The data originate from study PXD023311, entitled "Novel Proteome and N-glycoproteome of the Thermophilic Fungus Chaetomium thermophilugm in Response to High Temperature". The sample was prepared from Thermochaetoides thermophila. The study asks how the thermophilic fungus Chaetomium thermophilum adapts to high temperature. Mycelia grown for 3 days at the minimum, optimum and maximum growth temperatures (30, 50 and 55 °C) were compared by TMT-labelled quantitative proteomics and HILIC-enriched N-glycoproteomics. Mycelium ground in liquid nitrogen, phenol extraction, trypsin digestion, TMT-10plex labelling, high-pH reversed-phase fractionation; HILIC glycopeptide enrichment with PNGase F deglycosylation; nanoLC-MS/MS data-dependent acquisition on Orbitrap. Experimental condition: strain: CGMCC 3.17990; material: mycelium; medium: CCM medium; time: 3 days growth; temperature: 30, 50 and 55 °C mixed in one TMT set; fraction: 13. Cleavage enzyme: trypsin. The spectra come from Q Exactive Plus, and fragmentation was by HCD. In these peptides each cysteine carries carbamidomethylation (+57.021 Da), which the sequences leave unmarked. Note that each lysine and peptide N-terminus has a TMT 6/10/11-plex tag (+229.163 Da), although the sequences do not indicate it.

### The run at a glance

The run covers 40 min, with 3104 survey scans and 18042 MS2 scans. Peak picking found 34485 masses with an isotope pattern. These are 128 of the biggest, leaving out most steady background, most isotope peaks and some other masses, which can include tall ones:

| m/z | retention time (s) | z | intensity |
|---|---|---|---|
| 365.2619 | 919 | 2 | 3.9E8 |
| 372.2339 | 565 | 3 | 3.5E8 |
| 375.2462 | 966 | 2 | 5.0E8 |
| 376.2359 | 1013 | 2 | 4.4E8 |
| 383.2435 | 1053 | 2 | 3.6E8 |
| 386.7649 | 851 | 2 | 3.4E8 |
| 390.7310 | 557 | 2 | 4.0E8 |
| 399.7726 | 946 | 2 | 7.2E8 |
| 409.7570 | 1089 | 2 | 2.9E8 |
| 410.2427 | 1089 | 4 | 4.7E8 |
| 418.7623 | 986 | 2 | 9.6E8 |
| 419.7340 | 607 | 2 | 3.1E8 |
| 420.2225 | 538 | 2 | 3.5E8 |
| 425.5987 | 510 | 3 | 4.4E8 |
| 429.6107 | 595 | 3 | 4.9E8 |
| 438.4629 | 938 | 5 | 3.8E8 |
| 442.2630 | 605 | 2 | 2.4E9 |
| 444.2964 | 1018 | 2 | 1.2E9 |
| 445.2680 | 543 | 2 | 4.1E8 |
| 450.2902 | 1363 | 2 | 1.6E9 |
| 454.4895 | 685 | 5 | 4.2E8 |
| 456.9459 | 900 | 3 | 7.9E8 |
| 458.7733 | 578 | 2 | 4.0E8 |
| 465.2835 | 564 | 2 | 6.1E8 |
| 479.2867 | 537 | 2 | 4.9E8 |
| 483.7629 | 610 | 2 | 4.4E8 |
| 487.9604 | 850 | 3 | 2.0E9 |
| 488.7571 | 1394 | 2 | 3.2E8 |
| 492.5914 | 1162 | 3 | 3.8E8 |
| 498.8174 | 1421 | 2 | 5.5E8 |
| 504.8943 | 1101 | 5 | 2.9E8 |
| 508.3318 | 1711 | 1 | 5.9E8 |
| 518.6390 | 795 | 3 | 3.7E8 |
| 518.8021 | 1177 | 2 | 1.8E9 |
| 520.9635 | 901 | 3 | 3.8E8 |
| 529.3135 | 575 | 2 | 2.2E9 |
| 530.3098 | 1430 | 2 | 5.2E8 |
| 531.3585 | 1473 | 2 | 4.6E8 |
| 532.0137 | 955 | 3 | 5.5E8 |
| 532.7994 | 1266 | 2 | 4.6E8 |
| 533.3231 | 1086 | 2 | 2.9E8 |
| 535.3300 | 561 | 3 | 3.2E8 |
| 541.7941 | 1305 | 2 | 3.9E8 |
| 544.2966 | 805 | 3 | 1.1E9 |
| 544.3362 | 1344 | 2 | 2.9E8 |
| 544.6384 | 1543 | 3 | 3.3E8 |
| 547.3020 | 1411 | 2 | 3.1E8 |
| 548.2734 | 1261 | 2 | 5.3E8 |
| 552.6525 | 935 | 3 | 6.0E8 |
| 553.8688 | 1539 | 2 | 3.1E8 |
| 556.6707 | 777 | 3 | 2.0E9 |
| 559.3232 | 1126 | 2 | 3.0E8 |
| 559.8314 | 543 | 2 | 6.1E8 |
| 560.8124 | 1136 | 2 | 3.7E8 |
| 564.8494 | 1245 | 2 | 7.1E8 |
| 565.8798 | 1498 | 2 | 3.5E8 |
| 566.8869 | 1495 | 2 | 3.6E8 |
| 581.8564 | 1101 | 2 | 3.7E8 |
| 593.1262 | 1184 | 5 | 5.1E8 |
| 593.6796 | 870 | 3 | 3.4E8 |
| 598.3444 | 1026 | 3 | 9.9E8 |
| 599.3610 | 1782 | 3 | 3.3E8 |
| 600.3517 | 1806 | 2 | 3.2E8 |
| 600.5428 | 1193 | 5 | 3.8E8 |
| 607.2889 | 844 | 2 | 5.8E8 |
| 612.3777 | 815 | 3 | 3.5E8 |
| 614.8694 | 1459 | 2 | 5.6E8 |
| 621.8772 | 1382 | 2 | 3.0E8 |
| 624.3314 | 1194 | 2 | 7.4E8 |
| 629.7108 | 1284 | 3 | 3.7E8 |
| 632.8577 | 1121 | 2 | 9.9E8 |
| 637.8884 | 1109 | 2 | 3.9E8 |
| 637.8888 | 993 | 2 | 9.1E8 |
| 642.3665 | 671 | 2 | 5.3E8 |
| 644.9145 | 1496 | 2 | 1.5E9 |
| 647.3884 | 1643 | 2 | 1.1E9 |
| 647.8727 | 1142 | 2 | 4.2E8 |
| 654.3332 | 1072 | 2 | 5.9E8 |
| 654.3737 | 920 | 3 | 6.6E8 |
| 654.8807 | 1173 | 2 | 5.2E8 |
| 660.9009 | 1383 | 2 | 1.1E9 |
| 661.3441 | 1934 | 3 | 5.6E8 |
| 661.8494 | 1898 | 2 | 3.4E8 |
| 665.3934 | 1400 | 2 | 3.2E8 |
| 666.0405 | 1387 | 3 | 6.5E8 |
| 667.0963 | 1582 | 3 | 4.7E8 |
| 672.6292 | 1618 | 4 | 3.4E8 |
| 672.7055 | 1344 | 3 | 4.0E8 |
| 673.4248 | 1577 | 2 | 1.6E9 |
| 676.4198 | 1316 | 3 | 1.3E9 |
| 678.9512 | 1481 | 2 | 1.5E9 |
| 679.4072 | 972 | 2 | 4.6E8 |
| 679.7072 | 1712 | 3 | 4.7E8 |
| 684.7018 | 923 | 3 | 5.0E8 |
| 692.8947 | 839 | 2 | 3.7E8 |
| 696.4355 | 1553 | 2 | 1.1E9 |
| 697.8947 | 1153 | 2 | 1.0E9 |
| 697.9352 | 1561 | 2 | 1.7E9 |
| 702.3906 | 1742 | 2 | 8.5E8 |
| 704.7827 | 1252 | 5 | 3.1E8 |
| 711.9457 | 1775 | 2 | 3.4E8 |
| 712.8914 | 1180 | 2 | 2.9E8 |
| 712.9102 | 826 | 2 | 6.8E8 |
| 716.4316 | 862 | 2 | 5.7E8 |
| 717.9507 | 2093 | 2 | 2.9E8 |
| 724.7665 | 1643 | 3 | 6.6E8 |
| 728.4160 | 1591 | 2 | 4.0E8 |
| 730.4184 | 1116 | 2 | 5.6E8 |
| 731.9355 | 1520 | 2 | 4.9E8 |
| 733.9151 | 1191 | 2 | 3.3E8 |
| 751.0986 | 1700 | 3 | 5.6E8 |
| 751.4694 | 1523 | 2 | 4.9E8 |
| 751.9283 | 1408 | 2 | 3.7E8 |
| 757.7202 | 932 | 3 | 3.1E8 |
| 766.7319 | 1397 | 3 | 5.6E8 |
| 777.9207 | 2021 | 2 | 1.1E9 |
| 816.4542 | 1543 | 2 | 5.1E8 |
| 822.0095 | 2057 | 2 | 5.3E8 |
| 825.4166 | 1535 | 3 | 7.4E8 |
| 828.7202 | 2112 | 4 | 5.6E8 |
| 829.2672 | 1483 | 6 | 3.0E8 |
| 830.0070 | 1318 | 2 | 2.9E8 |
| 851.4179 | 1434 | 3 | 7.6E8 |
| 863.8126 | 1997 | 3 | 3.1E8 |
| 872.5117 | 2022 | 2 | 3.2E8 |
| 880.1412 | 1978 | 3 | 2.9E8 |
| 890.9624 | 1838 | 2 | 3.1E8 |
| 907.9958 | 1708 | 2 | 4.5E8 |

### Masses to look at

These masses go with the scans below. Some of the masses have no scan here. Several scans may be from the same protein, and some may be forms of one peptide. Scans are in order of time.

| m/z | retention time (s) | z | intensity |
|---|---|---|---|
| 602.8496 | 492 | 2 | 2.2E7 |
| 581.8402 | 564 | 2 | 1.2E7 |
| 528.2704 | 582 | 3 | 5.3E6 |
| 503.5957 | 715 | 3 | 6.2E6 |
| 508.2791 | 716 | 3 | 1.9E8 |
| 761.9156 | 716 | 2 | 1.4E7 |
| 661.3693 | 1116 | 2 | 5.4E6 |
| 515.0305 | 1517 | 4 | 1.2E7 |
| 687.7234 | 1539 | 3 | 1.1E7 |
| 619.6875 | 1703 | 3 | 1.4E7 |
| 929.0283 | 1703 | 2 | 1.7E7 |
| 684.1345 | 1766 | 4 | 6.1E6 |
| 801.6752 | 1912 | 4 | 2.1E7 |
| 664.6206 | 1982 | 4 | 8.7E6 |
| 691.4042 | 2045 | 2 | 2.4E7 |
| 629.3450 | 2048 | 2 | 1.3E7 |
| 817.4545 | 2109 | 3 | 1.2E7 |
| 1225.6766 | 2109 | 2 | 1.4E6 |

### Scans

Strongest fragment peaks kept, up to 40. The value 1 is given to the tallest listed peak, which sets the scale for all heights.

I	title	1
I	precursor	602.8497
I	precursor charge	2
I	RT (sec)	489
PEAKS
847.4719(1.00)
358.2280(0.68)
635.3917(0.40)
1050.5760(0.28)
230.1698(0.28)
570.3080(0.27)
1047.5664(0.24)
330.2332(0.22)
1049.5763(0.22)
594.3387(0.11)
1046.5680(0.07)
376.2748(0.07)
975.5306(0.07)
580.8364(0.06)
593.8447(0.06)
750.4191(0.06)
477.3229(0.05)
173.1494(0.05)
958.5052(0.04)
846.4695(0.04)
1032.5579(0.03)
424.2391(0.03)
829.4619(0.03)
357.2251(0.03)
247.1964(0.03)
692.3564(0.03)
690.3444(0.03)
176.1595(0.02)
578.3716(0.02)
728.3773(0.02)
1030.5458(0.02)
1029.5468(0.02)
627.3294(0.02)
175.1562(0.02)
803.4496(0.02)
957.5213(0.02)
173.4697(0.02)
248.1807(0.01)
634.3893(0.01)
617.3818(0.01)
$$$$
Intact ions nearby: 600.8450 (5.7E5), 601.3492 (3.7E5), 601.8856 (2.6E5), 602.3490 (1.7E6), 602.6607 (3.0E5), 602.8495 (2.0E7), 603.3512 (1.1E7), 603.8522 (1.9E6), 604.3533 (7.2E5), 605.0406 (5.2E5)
Fragment ions: 230.1698 -> whole tag; 330.2332 -> a1; 358.2280 -> b1; 376.2748 -> y1; 424.2391 -> y6++; 477.3229 -> y2; 570.3080 -> b3; 578.3716 -> y3; 593.8447 -> prec-H2O++; 594.3387 -> prec-NH3++; 617.3818 -> y4-H2O; 627.3294 -> b4; 635.3917 -> y4; 728.3773 -> b5; 750.4191 -> y5; 829.4619 -> y6-H2O; 847.4719 -> y6
ID: QPDGTTK, firm
Source protein: NADH-cytochrome b5 reductase (CTHT_0022690, G0S4G1, Chaetomium thermophilum)

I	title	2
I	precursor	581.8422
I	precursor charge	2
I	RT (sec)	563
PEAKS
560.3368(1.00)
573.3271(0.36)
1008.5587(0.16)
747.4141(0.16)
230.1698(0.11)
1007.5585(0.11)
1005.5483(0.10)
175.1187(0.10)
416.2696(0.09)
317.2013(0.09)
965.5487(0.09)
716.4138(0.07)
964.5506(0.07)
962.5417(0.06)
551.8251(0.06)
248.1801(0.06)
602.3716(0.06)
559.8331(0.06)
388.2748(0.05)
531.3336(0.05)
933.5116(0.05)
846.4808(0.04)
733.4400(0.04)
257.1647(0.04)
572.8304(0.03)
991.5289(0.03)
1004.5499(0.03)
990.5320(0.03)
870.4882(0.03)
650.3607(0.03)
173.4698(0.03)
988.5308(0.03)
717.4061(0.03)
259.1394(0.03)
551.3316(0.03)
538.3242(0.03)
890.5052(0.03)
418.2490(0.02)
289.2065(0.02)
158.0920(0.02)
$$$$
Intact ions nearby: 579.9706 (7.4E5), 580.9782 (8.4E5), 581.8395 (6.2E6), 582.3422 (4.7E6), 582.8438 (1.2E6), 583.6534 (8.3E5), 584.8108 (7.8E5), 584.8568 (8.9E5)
Fragment ions: 158.0920 -> y1-NH3; 175.1187 -> y1; 230.1698 -> whole tag; 289.2065 -> a1; 317.2013 -> b1; 388.2748 -> a2; 416.2696 -> b2; 572.8304 -> prec-H2O++; 573.3271 -> prec-NH3++; 650.3607 -> y6; 747.4141 -> y7; 846.4808 -> y8
ID: SVPPPPPSR, fair
Source protein: Putative wiskott-aldrich syndrome protein (CTHT_0012580, G0S173, Chaetomium thermophilum), if the peptide is right

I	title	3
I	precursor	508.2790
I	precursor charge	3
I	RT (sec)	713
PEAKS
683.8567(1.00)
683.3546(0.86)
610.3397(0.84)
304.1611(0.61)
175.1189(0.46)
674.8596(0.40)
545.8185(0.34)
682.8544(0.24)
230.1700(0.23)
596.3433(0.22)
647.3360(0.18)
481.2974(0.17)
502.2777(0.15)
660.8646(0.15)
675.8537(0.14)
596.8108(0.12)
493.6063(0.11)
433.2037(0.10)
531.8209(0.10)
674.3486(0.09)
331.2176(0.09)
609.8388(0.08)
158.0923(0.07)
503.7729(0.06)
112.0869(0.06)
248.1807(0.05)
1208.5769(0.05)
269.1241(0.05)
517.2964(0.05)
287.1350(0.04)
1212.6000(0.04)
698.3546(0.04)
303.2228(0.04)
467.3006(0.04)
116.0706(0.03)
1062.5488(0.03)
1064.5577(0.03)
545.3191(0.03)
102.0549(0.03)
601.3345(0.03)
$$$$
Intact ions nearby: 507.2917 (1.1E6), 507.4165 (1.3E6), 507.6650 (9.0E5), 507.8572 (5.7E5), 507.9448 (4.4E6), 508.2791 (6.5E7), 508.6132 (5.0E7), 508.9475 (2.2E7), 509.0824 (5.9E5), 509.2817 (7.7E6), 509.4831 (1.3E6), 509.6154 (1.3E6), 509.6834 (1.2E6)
Fragment ions: 102.0549 -> Imm-E; 112.0869 -> Imm-R-NH3; 158.0923 -> y1-NH3; 175.1189 -> y1; 230.1700 -> whole tag; 287.1350 -> y2-NH3; 303.2228 -> a1; 304.1611 -> y2; 331.2176 -> b1; 433.2037 -> y3; 481.2974 -> b4++; 502.2777 -> prec-H2O+++; 503.7729 -> y6++; 517.2964 -> b2; 545.8185 -> b5++; 596.8108 -> y7++; 601.3345 -> b6-H2O++; 610.3397 -> b6++; 674.8596 -> b7++
ID: TWSKEEER, firm
Source protein: Spermidine synthase-like protein (CTHT_0062570, G0SE62, Chaetomium thermophilum)

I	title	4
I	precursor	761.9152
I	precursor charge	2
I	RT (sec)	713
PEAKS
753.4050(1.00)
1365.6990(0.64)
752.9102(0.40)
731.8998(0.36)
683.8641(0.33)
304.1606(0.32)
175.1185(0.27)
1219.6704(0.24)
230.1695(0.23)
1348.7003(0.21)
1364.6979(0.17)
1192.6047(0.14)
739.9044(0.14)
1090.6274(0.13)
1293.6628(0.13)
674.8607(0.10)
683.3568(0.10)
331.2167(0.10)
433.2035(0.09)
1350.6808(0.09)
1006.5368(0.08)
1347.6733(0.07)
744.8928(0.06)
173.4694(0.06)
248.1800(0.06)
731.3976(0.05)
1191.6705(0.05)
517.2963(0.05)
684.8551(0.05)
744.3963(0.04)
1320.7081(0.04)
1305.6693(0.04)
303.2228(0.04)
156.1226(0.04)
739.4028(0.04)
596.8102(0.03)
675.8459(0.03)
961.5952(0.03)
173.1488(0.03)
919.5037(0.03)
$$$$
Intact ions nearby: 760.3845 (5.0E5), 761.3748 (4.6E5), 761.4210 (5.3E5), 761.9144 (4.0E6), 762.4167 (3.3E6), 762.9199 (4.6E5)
Same neutral mass as scan 3, in a different charge state and at about the same time. Recurring here: that scan's b1, b2, b7++, y1, y2, y3 and y7++.
Fragment ions: 175.1185 -> y1; 230.1695 -> whole tag; 303.2228 -> a1; 304.1606 -> y2; 331.2167 -> b1; 433.2035 -> y3; 517.2963 -> b2; 596.8102 -> y7++; 674.8607 -> b7++; 752.9102 -> prec-H2O++; 753.4050 -> prec-NH3++; 919.5037 -> y5; 1006.5368 -> y6; 1090.6274 -> b5; 1191.6705 -> a6; 1192.6047 -> y7; 1219.6704 -> b6; 1348.7003 -> b7
ID: TWSKEEER, firm
Source protein: Spermidine synthase-like protein (CTHT_0062570, G0SE62, Chaetomium thermophilum)

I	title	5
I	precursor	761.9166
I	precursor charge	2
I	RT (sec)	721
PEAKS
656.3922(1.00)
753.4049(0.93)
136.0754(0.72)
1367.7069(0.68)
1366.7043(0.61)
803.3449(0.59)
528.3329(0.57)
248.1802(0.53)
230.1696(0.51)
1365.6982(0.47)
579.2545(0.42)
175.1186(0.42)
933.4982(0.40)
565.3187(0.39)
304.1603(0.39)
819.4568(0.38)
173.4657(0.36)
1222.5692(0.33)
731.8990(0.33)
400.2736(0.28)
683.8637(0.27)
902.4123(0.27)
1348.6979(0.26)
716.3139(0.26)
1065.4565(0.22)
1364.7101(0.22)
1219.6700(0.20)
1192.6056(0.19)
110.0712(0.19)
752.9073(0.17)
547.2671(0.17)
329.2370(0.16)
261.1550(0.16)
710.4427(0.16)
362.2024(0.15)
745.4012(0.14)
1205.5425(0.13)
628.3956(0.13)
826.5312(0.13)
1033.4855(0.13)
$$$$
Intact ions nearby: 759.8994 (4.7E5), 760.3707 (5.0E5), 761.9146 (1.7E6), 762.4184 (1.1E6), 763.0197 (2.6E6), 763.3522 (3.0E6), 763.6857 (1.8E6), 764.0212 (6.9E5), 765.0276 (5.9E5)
The same precursor as scan 4 and at about the same time. Shared peaks include that scan's b6, b7, y1, y2 and y7.
Fragment ions: 175.1186 -> y1; 230.1696 -> whole tag; 304.1603 -> y2; 752.9073 -> prec-H2O++; 753.4049 -> prec-NH3++; 1192.6056 -> y7; 1219.6700 -> b6; 1348.6979 -> b7
ID: TWSKEEER, good
Source protein: Spermidine synthase-like protein (CTHT_0062570, G0SE62, Chaetomium thermophilum)

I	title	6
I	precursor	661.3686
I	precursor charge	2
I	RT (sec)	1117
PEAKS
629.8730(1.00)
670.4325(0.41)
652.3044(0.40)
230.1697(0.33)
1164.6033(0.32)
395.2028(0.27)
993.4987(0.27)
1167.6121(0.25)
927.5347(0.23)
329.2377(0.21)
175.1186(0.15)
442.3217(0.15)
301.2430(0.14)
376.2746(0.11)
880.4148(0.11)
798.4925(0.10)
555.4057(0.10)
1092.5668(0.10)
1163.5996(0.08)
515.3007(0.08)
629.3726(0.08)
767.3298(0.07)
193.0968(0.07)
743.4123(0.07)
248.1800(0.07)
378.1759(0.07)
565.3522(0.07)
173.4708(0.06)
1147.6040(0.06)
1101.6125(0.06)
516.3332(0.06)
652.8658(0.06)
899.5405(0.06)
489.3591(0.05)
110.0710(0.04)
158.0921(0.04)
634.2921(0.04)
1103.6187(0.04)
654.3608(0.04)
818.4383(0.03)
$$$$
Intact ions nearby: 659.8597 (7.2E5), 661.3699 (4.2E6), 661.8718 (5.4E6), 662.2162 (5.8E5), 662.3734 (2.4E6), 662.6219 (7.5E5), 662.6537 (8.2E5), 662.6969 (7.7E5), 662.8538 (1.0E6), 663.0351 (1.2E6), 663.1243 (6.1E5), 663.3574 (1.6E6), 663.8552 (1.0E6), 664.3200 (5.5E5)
Fragment ions: 158.0921 -> y1-NH3; 175.1186 -> y1; 230.1697 -> whole tag; 301.2430 -> a1; 329.2377 -> b1; 442.3217 -> b2; 634.2921 -> y5-H2O; 652.3044 -> y5; 670.4325 -> b4; 880.4148 -> y7; 993.4987 -> y8
ID: VLVESNFER, fair
Source protein: Exocyst complex component SEC5 (CTHT_0033650, G0S5U5, Chaetomium thermophilum), if the peptide is right

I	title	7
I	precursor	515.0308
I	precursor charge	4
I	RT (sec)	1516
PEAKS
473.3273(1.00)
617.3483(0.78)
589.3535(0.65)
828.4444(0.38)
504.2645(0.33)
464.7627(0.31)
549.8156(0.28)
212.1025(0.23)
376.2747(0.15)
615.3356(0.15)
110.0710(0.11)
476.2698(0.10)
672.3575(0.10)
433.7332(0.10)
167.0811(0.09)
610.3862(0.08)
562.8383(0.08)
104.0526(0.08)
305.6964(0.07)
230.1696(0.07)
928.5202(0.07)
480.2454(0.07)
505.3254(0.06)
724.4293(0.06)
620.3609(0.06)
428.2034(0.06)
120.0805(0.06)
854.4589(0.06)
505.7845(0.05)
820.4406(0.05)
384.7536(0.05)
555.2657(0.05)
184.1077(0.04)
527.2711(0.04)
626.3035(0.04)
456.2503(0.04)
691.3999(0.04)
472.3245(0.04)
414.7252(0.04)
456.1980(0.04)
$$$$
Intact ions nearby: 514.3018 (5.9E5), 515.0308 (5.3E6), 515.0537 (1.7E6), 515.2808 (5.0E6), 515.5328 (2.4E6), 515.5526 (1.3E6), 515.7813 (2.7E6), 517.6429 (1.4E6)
Fragment ions: 104.0526 -> Imm-M; 110.0710 -> Imm-H; 120.0805 -> Imm-F; 184.1077 -> internal-PN-CO; 212.1025 -> internal-PN; 230.1696 -> whole tag; 305.6964 -> y3++; 376.2747 -> y1; 456.1980 -> internal-GFNH; 456.2503 -> y6-NH3++; 464.7627 -> y6++; 473.3273 -> y2; 476.2698 -> a2; 504.2645 -> b2; 505.7845 -> y7-NH3++; 549.8156 -> y8++; 589.3535 -> a3; 610.3862 -> y3; 615.3356 -> y9++; 617.3483 -> b3; 672.3575 -> y10++; 724.4293 -> y4; 828.4444 -> b5; 928.5202 -> y6
ID: Q(-17.03)YLPNMAVGFNHPK, fair
Source protein: Spermidine synthase-like protein (CTHT_0062570, G0SE62, Chaetomium thermophilum), if the peptide is right

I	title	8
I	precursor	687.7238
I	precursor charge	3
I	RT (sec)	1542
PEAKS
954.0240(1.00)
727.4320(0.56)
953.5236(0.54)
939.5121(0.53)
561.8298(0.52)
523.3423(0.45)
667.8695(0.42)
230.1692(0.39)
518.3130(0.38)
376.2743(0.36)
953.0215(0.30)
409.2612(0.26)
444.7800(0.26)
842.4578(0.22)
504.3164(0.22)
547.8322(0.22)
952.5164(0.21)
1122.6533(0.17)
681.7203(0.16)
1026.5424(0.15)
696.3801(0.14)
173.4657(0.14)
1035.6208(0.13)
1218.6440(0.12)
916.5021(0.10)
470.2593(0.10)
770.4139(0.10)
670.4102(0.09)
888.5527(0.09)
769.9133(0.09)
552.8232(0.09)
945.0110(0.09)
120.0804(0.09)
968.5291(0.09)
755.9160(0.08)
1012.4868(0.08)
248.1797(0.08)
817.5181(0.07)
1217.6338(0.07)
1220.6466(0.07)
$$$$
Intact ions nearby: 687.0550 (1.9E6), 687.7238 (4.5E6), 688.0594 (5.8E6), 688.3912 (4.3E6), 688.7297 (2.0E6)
Fragment ions: 120.0804 -> Imm-F; 230.1692 -> whole tag; 376.2743 -> y1; 409.2612 -> b3++; 444.7800 -> b4++; 470.2593 -> y6++; 518.3130 -> b5++; 523.3423 -> y2; 552.8232 -> b6-H2O++; 561.8298 -> b6++; 667.8695 -> b8++; 670.4102 -> y3; 681.7203 -> prec-H2O+++; 696.3801 -> b9++; 727.4320 -> y4; 769.9133 -> b10++; 770.4139 -> b10++ iso1; 817.5181 -> b3; 842.4578 -> y5; 888.5527 -> b4; 939.5121 -> y6; 1026.5424 -> y7; 1035.6208 -> b5; 1122.6533 -> b6
ID: TKEAFSPDGFFK, firm
Source protein: Uncharacterized protein (CTHT_0054110, G0SBM5, Chaetomium thermophilum)

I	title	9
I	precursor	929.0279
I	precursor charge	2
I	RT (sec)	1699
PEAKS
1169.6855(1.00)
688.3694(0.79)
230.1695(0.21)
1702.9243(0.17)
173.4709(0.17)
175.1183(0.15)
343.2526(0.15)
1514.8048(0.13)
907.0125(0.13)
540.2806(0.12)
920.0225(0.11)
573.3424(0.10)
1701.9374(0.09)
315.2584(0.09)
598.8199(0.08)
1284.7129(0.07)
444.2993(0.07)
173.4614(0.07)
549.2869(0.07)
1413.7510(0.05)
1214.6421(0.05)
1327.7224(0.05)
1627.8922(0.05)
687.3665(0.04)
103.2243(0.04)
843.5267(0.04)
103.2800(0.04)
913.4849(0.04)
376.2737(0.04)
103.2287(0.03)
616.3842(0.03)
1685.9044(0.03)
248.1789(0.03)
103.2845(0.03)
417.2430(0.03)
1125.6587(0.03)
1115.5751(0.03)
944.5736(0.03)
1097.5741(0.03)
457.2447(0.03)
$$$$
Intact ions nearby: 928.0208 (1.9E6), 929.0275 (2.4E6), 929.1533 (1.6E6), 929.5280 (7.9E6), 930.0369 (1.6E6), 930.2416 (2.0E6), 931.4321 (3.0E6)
Fragment ions: 175.1183 -> y1; 230.1695 -> whole tag; 315.2584 -> a1; 343.2526 -> b1; 417.2430 -> y3; 444.2993 -> b2; 573.3424 -> b3; 688.3694 -> b4; 843.5267 -> y7; 913.4849 -> b6; 920.0225 -> prec-H2O++; 944.5736 -> y8; 1115.5751 -> b8; 1169.6855 -> y10; 1214.6421 -> b9; 1284.7129 -> y11; 1327.7224 -> b10; 1413.7510 -> y12; 1514.8048 -> y13
ID: LTEDPQTTVLILER, firm
Source protein: Glucose-methanol-choline oxidoreductase N-terminal domain-containing protein (CTHT_0047270, G0S9V1, Chaetomium thermophilum)

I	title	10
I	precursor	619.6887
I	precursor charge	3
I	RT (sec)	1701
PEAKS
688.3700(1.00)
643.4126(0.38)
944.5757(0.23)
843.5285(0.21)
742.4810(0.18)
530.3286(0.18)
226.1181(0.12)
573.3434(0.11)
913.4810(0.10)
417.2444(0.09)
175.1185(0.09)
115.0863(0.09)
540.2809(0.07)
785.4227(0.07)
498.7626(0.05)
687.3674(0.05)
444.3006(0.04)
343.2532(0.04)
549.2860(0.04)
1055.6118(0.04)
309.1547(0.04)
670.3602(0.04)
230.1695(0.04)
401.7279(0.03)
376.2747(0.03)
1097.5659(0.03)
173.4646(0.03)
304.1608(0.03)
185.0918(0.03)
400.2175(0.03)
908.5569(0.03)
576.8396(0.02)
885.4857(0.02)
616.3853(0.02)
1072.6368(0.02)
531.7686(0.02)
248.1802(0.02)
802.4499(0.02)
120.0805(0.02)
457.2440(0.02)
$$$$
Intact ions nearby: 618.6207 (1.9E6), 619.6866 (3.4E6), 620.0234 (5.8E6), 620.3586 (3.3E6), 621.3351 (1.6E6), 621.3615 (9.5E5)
Same neutral mass as scan 9, at another charge and at about the same time. Shared peaks include scan 9's b2, b3, b4, b6, y1, y3, y7 and y8.
Fragment ions: 175.1185 -> y1; 226.1181 -> internal-PQ; 230.1695 -> whole tag; 304.1608 -> y2; 343.2532 -> b1; 400.2175 -> y3-NH3; 417.2444 -> y3; 444.3006 -> b2; 530.3286 -> y4; 573.3434 -> b3; 576.8396 -> y10-NH3++; 643.4126 -> y5; 670.3602 -> b4-H2O; 688.3700 -> b4; 742.4810 -> y6; 785.4227 -> b5; 843.5285 -> y7; 885.4857 -> a6; 913.4810 -> b6; 944.5757 -> y8; 1055.6118 -> y9-NH3; 1072.6368 -> y9; 1097.5659 -> b8-H2O
ID: LTEDPQTTVLILER, firm
Source protein: Glucose-methanol-choline oxidoreductase N-terminal domain-containing protein (CTHT_0047270, G0S9V1, Chaetomium thermophilum)

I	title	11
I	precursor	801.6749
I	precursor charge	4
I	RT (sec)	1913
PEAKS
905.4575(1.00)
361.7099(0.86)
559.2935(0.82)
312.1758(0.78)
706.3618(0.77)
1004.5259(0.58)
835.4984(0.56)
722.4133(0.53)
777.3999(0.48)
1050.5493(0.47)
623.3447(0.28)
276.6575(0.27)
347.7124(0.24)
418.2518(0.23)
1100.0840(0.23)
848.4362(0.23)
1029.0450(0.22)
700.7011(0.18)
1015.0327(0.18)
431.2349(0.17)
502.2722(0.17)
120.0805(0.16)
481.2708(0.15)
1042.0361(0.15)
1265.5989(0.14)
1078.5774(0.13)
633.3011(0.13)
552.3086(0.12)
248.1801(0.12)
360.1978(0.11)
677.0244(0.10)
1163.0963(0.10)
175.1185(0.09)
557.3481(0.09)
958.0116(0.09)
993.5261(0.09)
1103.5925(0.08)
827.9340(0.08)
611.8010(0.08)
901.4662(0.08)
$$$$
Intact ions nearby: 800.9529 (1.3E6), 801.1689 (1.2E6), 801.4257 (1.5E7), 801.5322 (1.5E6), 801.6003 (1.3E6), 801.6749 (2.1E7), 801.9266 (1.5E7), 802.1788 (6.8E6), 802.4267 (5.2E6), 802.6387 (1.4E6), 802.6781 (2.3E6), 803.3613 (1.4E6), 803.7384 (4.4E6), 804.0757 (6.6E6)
Fragment ions: no assignments
ID: unassigned

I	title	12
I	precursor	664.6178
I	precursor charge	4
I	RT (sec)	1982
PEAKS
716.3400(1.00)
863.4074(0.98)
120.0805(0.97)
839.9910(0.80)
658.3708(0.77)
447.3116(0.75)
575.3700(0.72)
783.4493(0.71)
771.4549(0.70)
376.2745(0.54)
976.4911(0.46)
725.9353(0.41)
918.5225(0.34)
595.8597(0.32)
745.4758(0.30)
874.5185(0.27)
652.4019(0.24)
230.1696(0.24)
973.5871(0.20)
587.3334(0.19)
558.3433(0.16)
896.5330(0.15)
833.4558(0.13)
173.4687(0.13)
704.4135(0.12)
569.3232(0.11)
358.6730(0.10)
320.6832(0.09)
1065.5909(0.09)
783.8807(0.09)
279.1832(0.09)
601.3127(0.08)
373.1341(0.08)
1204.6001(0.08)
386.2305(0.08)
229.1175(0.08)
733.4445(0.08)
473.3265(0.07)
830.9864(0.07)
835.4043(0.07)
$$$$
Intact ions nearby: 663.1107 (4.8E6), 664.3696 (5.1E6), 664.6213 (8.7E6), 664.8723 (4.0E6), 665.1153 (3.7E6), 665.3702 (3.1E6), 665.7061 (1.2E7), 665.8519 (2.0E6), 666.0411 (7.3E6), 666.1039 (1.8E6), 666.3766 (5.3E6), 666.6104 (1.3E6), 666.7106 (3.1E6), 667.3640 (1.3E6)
Fragment ions: 120.0805 -> Imm-F; 229.1175 -> internal-ID; 230.1696 -> whole tag; 376.2745 -> y1; 447.3116 -> y2; 558.3433 -> y3-NH3; 575.3700 -> y3; 595.8597 -> y6++; 601.3127 -> b3; 652.4019 -> y7++; 704.4135 -> y4; 716.3400 -> b4; 725.9353 -> y8++; 733.4445 -> internal-DFLK; 783.4493 -> y9++; 830.9864 -> y10-H2O++; 833.4558 -> y5; 839.9910 -> y10++; 863.4074 -> b5; 896.5330 -> y11++; 976.4911 -> b6; 1204.6001 -> b8
ID: ENQDFIIDFLKEEQAK as its M+1 isotope, firm
Source protein: Putative wiskott-aldrich syndrome protein (CTHT_0012580, G0S173, Chaetomium thermophilum)

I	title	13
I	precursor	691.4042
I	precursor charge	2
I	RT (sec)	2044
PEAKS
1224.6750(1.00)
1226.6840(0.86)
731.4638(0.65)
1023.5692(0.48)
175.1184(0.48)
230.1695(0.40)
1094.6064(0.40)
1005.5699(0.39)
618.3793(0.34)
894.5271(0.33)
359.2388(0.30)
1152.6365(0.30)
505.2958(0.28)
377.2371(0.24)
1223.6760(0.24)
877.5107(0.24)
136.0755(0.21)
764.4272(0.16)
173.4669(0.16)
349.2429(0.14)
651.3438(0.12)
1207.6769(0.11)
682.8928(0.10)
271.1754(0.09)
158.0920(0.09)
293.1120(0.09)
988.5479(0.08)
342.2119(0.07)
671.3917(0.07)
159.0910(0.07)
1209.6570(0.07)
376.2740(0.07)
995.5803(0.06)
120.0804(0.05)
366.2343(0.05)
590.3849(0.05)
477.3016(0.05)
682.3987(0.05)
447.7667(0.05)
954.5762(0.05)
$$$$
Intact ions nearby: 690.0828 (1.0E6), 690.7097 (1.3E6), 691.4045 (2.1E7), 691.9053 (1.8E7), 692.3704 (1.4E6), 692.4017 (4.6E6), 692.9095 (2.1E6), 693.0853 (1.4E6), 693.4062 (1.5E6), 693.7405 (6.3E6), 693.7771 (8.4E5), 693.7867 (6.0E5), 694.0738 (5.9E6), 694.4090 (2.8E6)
Fragment ions: 120.0804 -> Imm-F; 136.0755 -> Imm-Y; 158.0920 -> y1-NH3; 175.1184 -> y1; 230.1695 -> whole tag; 271.1754 -> y2-NH3; 293.1120 -> internal-YE; 342.2119 -> y3-NH3; 349.2429 -> a1; 359.2388 -> y3; 377.2371 -> b1; 477.3016 -> a2; 505.2958 -> b2; 590.3849 -> a3; 618.3793 -> b3; 651.3438 -> y5; 682.3987 -> prec-H2O++; 682.8928 -> prec-NH3++; 731.4638 -> b4; 764.4272 -> y6; 877.5107 -> y7; 894.5271 -> b5; 988.5479 -> y8-NH3; 1005.5699 -> y8; 1023.5692 -> b6; 1094.6064 -> b7
ID: FQLLYEALR, firm
Source protein: Spermidine synthase-like protein (CTHT_0062570, G0SE62, Chaetomium thermophilum)

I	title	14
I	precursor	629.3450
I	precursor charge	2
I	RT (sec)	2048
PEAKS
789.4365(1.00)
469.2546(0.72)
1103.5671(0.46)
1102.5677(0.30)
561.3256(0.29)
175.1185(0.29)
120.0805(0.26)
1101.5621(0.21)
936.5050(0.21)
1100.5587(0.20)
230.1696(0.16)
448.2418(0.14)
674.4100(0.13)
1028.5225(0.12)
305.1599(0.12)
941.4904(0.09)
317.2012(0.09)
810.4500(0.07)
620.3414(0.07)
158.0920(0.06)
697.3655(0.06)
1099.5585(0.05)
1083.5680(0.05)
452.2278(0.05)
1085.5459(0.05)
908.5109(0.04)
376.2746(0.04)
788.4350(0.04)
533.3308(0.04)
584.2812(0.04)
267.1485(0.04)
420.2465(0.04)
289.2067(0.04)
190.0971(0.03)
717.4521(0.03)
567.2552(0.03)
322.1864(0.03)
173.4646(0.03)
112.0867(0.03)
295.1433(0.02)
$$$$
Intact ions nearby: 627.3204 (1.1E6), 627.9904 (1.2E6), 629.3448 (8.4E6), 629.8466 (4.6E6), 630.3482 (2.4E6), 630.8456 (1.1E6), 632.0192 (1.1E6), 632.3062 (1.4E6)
Fragment ions: 112.0867 -> Imm-R-NH3; 120.0805 -> Imm-F; 158.0920 -> y1-NH3; 175.1185 -> y1; 230.1696 -> whole tag; 267.1485 -> internal-FF-CO; 289.2067 -> a1; 295.1433 -> internal-FF; 305.1599 -> y2-NH3; 317.2012 -> b1; 322.1864 -> y2; 420.2465 -> a2; 448.2418 -> b2; 452.2278 -> y3-NH3; 469.2546 -> y3; 533.3308 -> a3; 561.3256 -> b3; 567.2552 -> y4-NH3; 584.2812 -> y4; 620.3414 -> prec-H2O++; 674.4100 -> b4; 697.3655 -> y5; 789.4365 -> b5; 810.4500 -> y6; 908.5109 -> a6; 936.5050 -> b6; 941.4904 -> y7; 1083.5680 -> b7
ID: SMLIDFFR, firm
Source protein: Ribosome production factor 2 homolog (HT_0061110, G0SF80, Chaetomium thermophilum)

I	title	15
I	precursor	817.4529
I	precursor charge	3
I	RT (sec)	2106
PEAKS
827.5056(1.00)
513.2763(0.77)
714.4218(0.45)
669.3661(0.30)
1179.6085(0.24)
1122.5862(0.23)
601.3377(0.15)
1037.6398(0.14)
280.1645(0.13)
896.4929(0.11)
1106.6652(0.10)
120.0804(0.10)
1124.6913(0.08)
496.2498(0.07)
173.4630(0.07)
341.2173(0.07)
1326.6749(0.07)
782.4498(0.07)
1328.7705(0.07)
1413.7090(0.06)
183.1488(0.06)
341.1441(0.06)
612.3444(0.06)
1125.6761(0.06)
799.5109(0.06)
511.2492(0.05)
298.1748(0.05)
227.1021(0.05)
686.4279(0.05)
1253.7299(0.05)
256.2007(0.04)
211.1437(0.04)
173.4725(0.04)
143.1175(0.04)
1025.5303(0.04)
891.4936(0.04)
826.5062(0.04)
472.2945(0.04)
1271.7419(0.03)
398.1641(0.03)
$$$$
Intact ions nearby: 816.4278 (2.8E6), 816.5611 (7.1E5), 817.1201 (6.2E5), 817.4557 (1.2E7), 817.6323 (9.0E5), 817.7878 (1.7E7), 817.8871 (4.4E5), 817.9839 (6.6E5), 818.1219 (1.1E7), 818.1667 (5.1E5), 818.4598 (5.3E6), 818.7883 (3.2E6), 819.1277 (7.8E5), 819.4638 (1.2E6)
Fragment ions: 120.0804 -> Imm-F; 183.1488 -> internal-LP-CO; 211.1437 -> internal-LP; 227.1021 -> internal-PE; 280.1645 -> internal-PLS-H2O; 298.1748 -> internal-PLS; 341.1441 -> internal-PEN; 398.1641 -> internal-GPEN; 472.2945 -> b2; 496.2498 -> y5-NH3; 511.2492 -> internal-PENLG; 513.2763 -> y5; 601.3377 -> b3; 612.3444 -> y6; 669.3661 -> y7; 686.4279 -> a4; 714.4218 -> b4; 782.4498 -> y8; 799.5109 -> a5; 827.5056 -> b5; 896.4929 -> y9; 1025.5303 -> y10; 1037.6398 -> b7; 1106.6652 -> b8-H2O; 1122.5862 -> y11; 1179.6085 -> y12; 1253.7299 -> b9-H2O; 1271.7419 -> b9; 1326.6749 -> y13; 1328.7705 -> b10; 1413.7090 -> y14
ID: LEELLPLSFGPENLGVPGPSR, firm
Source protein: Cytidine deaminase (CTHT_0057810, G0SCN0, Chaetomium thermophilum)

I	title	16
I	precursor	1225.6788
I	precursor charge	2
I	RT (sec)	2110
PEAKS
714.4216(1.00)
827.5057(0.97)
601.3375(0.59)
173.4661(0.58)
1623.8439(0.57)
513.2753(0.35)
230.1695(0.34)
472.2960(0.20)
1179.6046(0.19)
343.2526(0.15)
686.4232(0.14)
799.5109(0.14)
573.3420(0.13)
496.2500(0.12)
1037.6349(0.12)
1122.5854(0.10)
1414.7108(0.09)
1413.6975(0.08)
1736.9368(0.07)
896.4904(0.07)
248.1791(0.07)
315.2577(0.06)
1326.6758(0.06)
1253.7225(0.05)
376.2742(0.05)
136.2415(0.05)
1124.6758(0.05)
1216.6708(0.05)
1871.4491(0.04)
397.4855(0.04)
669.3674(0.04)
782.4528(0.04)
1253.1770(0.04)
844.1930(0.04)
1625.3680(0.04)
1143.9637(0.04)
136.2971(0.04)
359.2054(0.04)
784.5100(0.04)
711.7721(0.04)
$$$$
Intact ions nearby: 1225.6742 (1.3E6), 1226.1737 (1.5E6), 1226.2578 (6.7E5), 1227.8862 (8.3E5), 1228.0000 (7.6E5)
Same neutral mass as scan 15, in a different charge state and at about the same time. Recurring here: scan 15's y5, y7, y8, y9, y11, y12, y13 and y14.
Fragment ions: 230.1695 -> whole tag; 315.2577 -> a1; 343.2526 -> b1; 359.2054 -> y3; 472.2960 -> b2; 496.2500 -> y5-NH3; 513.2753 -> y5; 573.3420 -> a3; 601.3375 -> b3; 669.3674 -> y7; 686.4232 -> a4; 714.4216 -> b4; 782.4528 -> y8; 799.5109 -> a5; 827.5057 -> b5; 896.4904 -> y9; 1037.6349 -> b7; 1122.5854 -> y11; 1124.6758 -> b8; 1179.6046 -> y12; 1216.6708 -> prec-H2O++; 1253.7225 -> b9-H2O; 1326.6758 -> y13; 1413.6975 -> y14; 1414.7108 -> y14 iso1; 1623.8439 -> y16; 1736.9368 -> y17
ID: LEELLPLSFGPENLGVPGPSR, firm
Source protein: Cytidine deaminase (CTHT_0057810, G0SCN0, Chaetomium thermophilum)

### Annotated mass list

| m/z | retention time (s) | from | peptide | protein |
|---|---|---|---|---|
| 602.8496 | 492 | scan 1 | QPDGTTK | NADH-cytochrome b5 reductase (G0S4G1) |
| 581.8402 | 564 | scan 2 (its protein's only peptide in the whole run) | SVPPPPPSR (uncertain) | Putative wiskott-aldrich syndrome protein (G0S173), if the peptide is right (rests on one peptide) |
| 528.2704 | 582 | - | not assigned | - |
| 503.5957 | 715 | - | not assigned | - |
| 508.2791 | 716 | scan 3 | TWSKEEER | Spermidine synthase-like protein (G0SE62) |
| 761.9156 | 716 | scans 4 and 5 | TWSKEEER | Spermidine synthase-like protein (G0SE62) |
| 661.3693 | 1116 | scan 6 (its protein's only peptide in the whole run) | VLVESNFER (uncertain) | Exocyst complex component SEC5 (G0S5U5), if the peptide is right (rests on one peptide) |
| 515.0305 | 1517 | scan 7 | Q(-17.03)YLPNMAVGFNHPK (uncertain) | Spermidine synthase-like protein (G0SE62), if the peptide is right |
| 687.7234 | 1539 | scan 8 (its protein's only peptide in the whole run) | TKEAFSPDGFFK | Uncharacterized protein (G0SBM5) (rests on one peptide) |
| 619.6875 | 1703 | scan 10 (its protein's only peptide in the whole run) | LTEDPQTTVLILER | Glucose-methanol-choline oxidoreductase N-terminal domain-containing protein (G0S9V1) (rests on one peptide) |
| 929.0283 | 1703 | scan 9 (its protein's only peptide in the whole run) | LTEDPQTTVLILER | Glucose-methanol-choline oxidoreductase N-terminal domain-containing protein (G0S9V1) (rests on one peptide) |
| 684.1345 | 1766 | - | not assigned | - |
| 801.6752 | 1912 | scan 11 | not assigned | - |
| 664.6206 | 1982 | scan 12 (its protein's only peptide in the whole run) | ENQDFIIDFLKEEQAK as its M+1 isotope | Putative wiskott-aldrich syndrome protein (G0S173) (rests on one peptide) |
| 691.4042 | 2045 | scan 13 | FQLLYEALR | Spermidine synthase-like protein (G0SE62) |
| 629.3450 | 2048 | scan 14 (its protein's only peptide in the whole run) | SMLIDFFR | HT_0061110 (rests on one peptide) |
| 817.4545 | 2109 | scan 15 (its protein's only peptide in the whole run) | LEELLPLSFGPENLGVPGPSR | Cytidine deaminase (G0SCN0) (rests on one peptide) |
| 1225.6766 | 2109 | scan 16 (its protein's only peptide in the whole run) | LEELLPLSFGPENLGVPGPSR | Cytidine deaminase (G0SCN0) (rests on one peptide) |

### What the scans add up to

- Scans 3, 4, 5 and 13: 2 peptides of Spermidine synthase-like protein (CTHT_0062570, G0SE62, Chaetomium thermophilum). These scans cover residues 186-194 and 262-269 of its 296 residues. Scan 7 may belong here too.